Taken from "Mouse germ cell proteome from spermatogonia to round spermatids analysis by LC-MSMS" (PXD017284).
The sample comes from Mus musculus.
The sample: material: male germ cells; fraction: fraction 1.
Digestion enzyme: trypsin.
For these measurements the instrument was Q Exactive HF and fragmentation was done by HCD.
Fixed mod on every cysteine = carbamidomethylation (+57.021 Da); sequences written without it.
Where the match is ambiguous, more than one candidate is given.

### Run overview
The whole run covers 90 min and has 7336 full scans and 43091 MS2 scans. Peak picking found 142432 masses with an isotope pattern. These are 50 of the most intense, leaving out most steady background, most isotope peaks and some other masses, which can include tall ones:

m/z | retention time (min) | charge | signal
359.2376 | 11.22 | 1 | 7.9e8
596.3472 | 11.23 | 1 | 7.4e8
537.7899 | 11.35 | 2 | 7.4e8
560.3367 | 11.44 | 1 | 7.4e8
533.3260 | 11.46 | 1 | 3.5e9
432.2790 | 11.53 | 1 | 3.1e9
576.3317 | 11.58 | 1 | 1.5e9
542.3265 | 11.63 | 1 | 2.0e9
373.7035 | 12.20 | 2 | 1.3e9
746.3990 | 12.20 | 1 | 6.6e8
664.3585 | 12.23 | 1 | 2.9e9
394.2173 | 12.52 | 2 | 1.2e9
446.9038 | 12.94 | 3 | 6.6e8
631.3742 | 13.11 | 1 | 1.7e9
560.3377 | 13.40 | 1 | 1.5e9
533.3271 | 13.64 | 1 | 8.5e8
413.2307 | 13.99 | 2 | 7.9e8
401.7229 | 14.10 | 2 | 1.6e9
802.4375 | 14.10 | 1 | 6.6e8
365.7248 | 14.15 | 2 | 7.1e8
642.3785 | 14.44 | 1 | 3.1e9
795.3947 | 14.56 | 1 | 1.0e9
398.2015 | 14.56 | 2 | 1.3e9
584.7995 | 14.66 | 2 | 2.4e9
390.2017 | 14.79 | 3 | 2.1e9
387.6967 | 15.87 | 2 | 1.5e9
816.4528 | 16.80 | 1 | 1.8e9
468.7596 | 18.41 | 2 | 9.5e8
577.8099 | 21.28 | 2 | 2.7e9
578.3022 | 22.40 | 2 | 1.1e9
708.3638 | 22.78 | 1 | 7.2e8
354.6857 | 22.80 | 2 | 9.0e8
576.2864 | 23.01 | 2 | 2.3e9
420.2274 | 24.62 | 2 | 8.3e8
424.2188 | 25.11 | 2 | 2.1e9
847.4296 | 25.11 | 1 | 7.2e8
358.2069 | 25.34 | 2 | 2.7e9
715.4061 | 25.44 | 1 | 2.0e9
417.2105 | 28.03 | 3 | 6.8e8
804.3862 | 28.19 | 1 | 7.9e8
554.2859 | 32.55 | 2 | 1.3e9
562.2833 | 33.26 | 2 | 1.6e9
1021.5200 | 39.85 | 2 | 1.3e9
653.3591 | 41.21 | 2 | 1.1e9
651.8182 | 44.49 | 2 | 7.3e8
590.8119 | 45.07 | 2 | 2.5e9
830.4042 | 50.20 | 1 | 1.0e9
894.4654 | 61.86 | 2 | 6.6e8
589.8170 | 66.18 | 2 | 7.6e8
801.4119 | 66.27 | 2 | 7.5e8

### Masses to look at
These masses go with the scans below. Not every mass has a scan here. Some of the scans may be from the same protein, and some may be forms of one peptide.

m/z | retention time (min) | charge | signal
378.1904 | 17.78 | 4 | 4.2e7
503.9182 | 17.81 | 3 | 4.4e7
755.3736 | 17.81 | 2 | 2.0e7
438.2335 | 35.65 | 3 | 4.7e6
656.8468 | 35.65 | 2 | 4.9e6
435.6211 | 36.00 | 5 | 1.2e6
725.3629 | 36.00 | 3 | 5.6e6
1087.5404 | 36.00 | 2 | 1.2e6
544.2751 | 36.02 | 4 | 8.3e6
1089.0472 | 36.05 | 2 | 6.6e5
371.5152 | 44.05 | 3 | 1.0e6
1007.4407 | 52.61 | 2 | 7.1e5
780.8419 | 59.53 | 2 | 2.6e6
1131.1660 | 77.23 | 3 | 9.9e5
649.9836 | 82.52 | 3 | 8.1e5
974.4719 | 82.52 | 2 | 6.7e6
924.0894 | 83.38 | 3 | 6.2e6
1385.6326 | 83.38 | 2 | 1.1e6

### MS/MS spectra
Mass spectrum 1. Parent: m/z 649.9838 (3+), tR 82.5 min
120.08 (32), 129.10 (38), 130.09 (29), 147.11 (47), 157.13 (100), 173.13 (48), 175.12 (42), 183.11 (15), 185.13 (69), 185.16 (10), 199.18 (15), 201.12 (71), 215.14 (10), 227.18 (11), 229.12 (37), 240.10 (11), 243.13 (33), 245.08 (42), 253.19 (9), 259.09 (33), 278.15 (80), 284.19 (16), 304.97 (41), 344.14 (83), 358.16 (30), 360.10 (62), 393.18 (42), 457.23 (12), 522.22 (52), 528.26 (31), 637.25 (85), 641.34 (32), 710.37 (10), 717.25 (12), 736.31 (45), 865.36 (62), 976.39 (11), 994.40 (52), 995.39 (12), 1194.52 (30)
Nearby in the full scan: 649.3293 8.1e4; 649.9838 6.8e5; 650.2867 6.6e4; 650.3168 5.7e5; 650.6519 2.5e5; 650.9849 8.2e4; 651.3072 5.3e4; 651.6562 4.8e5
ID: ALVEDIISLEEVDEDMK
P(correct): 99%
Source protein: Ribosome-recycling factor, mitochondrial (Mrrf, Q9D6S7)
Matched peaks: 129.10 is y1-H2O; 130.09 is y1-NH3; 147.11 is y1; 157.13 is a2; 173.13 is IS-CO internal; 183.11 is IS-H2O internal; 185.13 is b2; 199.18 is II-CO internal; 201.12 is IS internal; 215.14 is LE-CO internal; 227.18 is II internal; 229.12 is VE internal; 243.13 is LE internal; 245.08 is ED internal; 259.09 is EE internal; 278.15 is y2; 284.19 is b3; 344.14 is VED internal; 358.16 is EDI internal; 360.10 is DED internal; 393.18 is y3; 457.23 is LVED internal; 522.22 is y4; 528.26 is b5; 637.25 is y5; 641.34 is b6; 736.31 is y6; 865.36 is y7; 976.39 is y8-H2O; 994.40 is y8; 1194.52 is y10

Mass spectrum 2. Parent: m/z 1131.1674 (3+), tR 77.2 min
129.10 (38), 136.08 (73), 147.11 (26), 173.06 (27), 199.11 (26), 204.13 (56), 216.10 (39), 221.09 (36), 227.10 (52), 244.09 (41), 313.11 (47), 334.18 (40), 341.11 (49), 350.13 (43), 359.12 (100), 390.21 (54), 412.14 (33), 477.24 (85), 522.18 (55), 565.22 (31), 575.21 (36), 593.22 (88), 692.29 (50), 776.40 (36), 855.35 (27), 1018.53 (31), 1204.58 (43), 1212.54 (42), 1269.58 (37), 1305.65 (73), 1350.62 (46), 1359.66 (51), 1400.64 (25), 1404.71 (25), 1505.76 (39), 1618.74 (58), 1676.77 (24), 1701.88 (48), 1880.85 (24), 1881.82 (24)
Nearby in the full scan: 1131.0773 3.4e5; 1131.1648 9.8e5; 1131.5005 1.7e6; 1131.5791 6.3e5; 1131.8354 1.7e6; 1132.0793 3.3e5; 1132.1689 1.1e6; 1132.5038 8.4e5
ID: N[+0.9840]GADYAVYINTAQEFDGSDSGARPDEAVSWGK
P(correct): 98%
Source protein: Deoxyhypusine synthase (Dhps, Q3TXU5)
Matched peaks: 129.10 is y1-H2O; 136.08 is Imm-Y; 147.11 is y1; 173.06 is b2; 204.13 is y2; 216.10 is a3; 244.09 is b3; 334.18 is YAV internal; 341.11 is b4-H2O; 350.13 is ADY internal; 359.12 is b4; 390.21 is y3; 477.24 is y4; 522.18 is b5; 565.22 is a6; 575.21 is b6-H2O; 593.22 is b6; 692.29 is b7; 776.40 is y7; 855.35 is b8; 1212.54 is y23²⁺; 1350.62 is y25²⁺; 1359.66 is y13; 1618.74 is y16; 1880.85 is y18

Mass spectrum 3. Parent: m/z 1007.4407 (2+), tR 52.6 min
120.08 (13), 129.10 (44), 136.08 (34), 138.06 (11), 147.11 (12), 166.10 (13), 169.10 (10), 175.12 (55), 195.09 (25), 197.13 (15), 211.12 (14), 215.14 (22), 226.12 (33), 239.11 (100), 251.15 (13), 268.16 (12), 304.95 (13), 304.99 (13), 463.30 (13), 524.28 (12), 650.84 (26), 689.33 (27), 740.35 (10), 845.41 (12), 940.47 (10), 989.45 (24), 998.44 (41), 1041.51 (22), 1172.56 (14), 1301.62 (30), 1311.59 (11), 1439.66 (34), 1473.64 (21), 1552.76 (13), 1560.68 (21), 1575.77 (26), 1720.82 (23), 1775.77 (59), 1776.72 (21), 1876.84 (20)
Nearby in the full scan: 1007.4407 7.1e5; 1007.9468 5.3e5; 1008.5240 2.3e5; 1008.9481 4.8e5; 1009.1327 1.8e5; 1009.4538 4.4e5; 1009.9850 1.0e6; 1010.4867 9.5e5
ID: HTSQSGDEMTSLSEYVSR
P(correct): 99%
Source protein: Heat shock protein HSP 90-beta (Hsp90ab1, P11499)
Matched peaks: 136.08 is Imm-Y; 175.12 is y1; 211.12 is a2; 239.11 is b2; 524.28 is y4; 740.35 is y6; 940.47 is y8; 998.44 is parent-H2O²⁺; 1041.51 is y9; 1172.56 is y10; 1301.62 is y11; 1473.64 is y13; 1560.68 is y14; 1775.77 is y16; 1876.84 is y17

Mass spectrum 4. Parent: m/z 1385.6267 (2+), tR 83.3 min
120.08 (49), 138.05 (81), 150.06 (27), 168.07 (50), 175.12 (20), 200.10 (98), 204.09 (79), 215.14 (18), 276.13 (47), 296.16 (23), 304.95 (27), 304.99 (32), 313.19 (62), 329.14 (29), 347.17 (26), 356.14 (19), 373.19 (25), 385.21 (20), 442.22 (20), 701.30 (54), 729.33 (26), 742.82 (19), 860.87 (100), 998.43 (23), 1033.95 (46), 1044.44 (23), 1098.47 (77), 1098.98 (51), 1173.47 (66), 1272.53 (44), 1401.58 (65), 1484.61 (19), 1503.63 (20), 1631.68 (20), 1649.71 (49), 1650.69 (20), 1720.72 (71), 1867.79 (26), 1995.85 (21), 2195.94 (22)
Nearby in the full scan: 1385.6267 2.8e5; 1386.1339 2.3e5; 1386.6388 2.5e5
ID: PEEVHHGEEEVETFAFQAEIAQLM
P(correct): 99%
Source protein: Heat shock protein HSP 90-beta (Hsp90ab1, P11499)
Matched peaks: 120.08 is Imm-F; 150.06 is y1; 200.10 is QA internal; 276.13 is FQ internal; 313.19 is IAQ internal; 329.14 is QAE internal; 347.17 is AFQ internal; 356.14 is b3; 373.19 is y3-H2O; 385.21 is AEIA internal; 442.22 is QAEI internal; 701.30 is b12²⁺; 729.33 is b6; 742.82 is b13-H2O²⁺; 860.87 is b15²⁺; 998.43 is b17²⁺; 1033.95 is b18²⁺; 1044.44 is b9; 1098.47 is b19²⁺; 1173.47 is b10; 1272.53 is b11; 1401.58 is b12; 1484.61 is b13-H2O; 1631.68 is b14-H2O; 1649.71 is b14; 1720.72 is b15; 1867.79 is b16; 1995.85 is b17; 2195.94 is b19

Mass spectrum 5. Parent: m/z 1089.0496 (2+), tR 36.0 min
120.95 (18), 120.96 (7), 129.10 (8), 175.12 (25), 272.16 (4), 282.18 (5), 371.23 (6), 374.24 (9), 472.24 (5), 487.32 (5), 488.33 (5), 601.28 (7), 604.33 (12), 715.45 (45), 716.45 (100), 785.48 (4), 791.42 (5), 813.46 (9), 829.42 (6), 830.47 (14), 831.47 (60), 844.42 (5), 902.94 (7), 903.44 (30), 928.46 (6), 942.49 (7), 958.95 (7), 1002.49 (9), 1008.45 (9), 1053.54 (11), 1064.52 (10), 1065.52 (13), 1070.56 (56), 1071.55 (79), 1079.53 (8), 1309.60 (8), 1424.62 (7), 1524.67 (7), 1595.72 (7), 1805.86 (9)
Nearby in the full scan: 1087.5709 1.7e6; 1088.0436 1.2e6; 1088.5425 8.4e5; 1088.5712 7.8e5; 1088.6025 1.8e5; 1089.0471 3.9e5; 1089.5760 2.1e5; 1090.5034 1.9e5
ID: KLEPLAVDEDHHADLTQSR picked at isotope +3
P(correct): 45%
Could also be: KLEPLAVDEDHHADLTQ[+0.9840]SR picked at isotope +2 (prob. 10%); something unlisted (prob. 45%)
Source protein: Deoxyhypusine synthase (Dhps, Q3TXU5), if the peptide is right
Matched peaks under the best match: 175.12 is y1; 371.23 is b3; 604.33 is y5; 1064.52 is y9; 1065.52 is y9+i

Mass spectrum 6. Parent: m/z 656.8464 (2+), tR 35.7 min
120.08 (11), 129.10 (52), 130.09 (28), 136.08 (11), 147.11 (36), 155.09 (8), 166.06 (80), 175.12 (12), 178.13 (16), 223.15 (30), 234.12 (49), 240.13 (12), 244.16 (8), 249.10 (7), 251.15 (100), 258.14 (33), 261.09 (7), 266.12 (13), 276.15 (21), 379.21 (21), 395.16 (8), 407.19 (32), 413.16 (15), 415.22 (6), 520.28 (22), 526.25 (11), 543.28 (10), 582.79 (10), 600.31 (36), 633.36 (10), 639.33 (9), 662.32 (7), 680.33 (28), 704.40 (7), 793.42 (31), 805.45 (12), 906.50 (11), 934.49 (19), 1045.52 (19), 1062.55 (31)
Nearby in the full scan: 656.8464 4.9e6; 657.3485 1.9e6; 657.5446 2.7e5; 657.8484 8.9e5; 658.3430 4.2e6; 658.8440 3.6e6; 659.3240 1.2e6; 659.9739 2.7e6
ID: IHQETALLMEK
P(correct): 99%
Source protein: Ubiquitin carboxyl-terminal hydrolase 8 (Usp8, Q80U87)
Matched peaks: 129.10 is y1-H2O; 130.09 is y1-NH3; 147.11 is y1; 223.15 is a2; 251.15 is b2; 258.14 is y2-H2O; 261.09 is ME internal; 266.12 is HQ internal; 276.15 is y2; 379.21 is b3; 407.19 is y3; 415.22 is ETAL internal; 520.28 is y4; 600.31 is y10²⁺; 633.36 is y5; 662.32 is b6-H2O; 680.33 is b6; 704.40 is y6; 793.42 is b7; 805.45 is y7; 906.50 is b8; 934.49 is y8; 1045.52 is y9-NH3; 1062.55 is y9

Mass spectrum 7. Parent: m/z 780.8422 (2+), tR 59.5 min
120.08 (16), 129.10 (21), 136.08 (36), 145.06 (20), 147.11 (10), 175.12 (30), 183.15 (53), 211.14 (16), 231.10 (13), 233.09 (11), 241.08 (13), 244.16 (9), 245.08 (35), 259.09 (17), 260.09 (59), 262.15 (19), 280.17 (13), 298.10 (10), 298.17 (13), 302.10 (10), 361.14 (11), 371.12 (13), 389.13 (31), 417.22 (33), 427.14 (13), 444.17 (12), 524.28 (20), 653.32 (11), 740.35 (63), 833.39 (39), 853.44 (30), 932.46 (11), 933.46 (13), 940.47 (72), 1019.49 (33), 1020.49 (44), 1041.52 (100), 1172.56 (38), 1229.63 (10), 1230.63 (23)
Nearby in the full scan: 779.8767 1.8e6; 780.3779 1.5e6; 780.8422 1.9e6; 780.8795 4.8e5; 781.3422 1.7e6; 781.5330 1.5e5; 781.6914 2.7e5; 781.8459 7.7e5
Relative to scan 3, this peptide measures about 453.20 Da lighter. Shared peaks include scan 3's y1, y4, y6, y8, y9 and y10.
ID: SGDEMTSLSEYVSR
P(correct): 99%
Source protein: Heat shock protein HSP 90-beta (Hsp90ab1, P11499)
Matched peaks: 136.08 is Imm-Y; 145.06 is b2; 175.12 is y1; 233.09 is MT internal; 245.08 is DE internal; 260.09 is b3; 262.15 is y2; 302.10 is GDE internal; 361.14 is a4; 371.12 is b4-H2O; 389.13 is b4; 524.28 is y4; 653.32 is y5; 740.35 is y6; 853.44 is y7; 940.47 is y8; 1041.52 is y9; 1172.56 is y10

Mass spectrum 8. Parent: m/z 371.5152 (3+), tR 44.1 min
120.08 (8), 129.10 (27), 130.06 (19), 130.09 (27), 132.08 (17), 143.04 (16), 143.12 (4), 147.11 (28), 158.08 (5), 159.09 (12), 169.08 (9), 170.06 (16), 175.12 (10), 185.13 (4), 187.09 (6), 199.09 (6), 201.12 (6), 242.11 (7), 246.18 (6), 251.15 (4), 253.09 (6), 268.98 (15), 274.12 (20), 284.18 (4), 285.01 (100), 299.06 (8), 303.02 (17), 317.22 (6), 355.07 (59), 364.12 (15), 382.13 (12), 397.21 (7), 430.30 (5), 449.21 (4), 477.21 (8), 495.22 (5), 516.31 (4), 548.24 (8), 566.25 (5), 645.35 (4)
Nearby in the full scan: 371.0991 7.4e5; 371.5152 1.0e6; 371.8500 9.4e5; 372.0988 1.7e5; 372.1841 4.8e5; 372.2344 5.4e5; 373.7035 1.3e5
ID: DWEDHLAVK
P(correct): 99%
Source protein: Heat shock protein HSP 90-beta (Hsp90ab1, P11499)
Matched peaks: 129.10 is y1-H2O; 130.09 is y1-NH3; 147.11 is y1; 159.09 is Imm-W; 246.18 is y2; 274.12 is a2; 284.18 is y5²⁺; 317.22 is y3; 364.12 is EDH-H2O internal; 382.13 is EDH internal; 397.21 is y7-H2O²⁺; 430.30 is y4; 495.22 is EDHL internal

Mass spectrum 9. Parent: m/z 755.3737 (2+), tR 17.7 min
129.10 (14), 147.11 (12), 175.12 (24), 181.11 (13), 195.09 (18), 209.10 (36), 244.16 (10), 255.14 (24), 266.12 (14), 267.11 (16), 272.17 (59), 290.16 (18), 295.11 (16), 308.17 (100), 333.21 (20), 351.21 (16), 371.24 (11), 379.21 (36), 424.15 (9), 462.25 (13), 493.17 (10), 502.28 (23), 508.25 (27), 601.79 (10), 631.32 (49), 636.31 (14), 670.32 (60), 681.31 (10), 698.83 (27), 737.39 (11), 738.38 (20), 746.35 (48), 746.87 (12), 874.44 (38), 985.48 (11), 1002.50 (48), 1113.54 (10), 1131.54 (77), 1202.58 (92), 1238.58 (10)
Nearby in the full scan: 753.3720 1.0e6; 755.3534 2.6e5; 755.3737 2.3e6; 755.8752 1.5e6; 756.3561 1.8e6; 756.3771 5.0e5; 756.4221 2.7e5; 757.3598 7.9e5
ID: LGHAEQKDEMVPR
P(correct): 99%
Source protein: Protein RCC2 (Rcc2, Q8BK67)
Matched peaks: 175.12 is y1; 181.11 is HA-CO internal; 195.09 is GH internal; 209.10 is HA internal; 255.14 is y2-NH3; 266.12 is GHA internal; 272.17 is y2; 290.16 is b3-H2O; 308.17 is b3; 351.21 is a4; 371.24 is y3; 379.21 is b4; 502.28 is y4; 508.25 is b5; 601.79 is y10²⁺; 631.32 is y5; 636.31 is b6; 670.32 is y11²⁺; 698.83 is y12²⁺; 746.35 is y6; 746.87 is parent-NH3²⁺; 874.44 is y7; 985.48 is y8-NH3; 1002.50 is y8; 1113.54 is y9-H2O; 1131.54 is y9; 1202.58 is y10; 1238.58 is b11

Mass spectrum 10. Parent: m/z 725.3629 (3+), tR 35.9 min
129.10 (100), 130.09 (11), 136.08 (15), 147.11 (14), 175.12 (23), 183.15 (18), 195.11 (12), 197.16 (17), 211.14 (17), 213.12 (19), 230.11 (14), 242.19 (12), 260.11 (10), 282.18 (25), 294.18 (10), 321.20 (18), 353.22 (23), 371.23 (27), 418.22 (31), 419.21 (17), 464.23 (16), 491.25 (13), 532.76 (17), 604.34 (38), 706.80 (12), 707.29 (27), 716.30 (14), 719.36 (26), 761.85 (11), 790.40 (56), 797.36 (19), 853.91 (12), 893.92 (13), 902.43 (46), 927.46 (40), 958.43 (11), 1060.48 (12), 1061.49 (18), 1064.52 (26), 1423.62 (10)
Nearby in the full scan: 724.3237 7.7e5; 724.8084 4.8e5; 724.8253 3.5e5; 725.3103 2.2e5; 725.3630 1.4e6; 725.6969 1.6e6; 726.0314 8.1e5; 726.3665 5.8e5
ID: KLEPLAVDEDHHADLTQSR
P(correct): 99%
Source protein: Deoxyhypusine synthase (Dhps, Q3TXU5)
Matched peaks: 175.12 is y1; 183.15 is PL-CO internal; 211.14 is PL internal; 230.11 is TQ internal; 242.19 is b2; 282.18 is b5-H2O²⁺; 353.22 is b3-H2O; 371.23 is b3; 464.23 is y8²⁺; 491.25 is y4; 532.76 is y9²⁺; 604.34 is y5; 719.36 is y6; 761.85 is y13²⁺; 790.40 is y7; 797.36 is y14²⁺; 853.91 is y15²⁺; 893.92 is y16-NH3²⁺; 902.43 is y16²⁺; 927.46 is y8; 958.43 is y17-NH3²⁺; 1064.52 is y9; 1423.62 is y12

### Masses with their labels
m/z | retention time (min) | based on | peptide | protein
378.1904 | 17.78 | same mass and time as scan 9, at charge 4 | LGHAEQKDEMVPR | Rcc2
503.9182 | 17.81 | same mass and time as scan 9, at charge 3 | LGHAEQKDEMVPR | Rcc2
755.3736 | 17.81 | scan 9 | LGHAEQKDEMVPR | Rcc2
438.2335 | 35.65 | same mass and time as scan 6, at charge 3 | IHQETALLMEK | Usp8
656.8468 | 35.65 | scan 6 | IHQETALLMEK | Usp8
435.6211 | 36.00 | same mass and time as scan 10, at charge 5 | KLEPLAVDEDHHADLTQSR | Dhps
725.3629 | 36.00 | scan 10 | KLEPLAVDEDHHADLTQSR | Dhps
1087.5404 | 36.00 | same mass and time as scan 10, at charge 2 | KLEPLAVDEDHHADLTQSR | Dhps
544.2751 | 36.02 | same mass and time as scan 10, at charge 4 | KLEPLAVDEDHHADLTQSR | Dhps
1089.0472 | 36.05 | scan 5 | KLEPLAVDEDHHADLTQSR picked at isotope +3 (only a guess) | Dhps, if the peptide is right
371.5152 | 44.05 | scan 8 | DWEDHLAVK | Hsp90ab1
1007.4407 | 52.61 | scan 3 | HTSQSGDEMTSLSEYVSR | Hsp90ab1
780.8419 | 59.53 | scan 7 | SGDEMTSLSEYVSR | Hsp90ab1
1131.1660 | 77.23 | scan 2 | N[+0.9840]GADYAVYINTAQEFDGSDSGARPDEAVSWGK | Dhps
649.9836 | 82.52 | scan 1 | ALVEDIISLEEVDEDMK | Mrrf
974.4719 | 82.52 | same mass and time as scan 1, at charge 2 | ALVEDIISLEEVDEDMK | Mrrf
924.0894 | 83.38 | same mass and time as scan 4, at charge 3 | PEEVHHGEEEVETFAFQAEIAQLM | Hsp90ab1
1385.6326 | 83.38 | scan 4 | PEEVHHGEEEVETFAFQAEIAQLM | Hsp90ab1

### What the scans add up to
- Scans 2 and 10: 2 peptides of Deoxyhypusine synthase (Dhps, Q3TXU5). These scans cover residues 73-91 and 298-329 of its 369 residues. Scan 5 may belong here too.
- Scans 3, 4, 7 and 8: 4 peptides of Heat shock protein HSP 90-beta (Hsp90ab1, P11499). These scans cover residues 2-25, 311-319 and 458-475 of its 724 residues.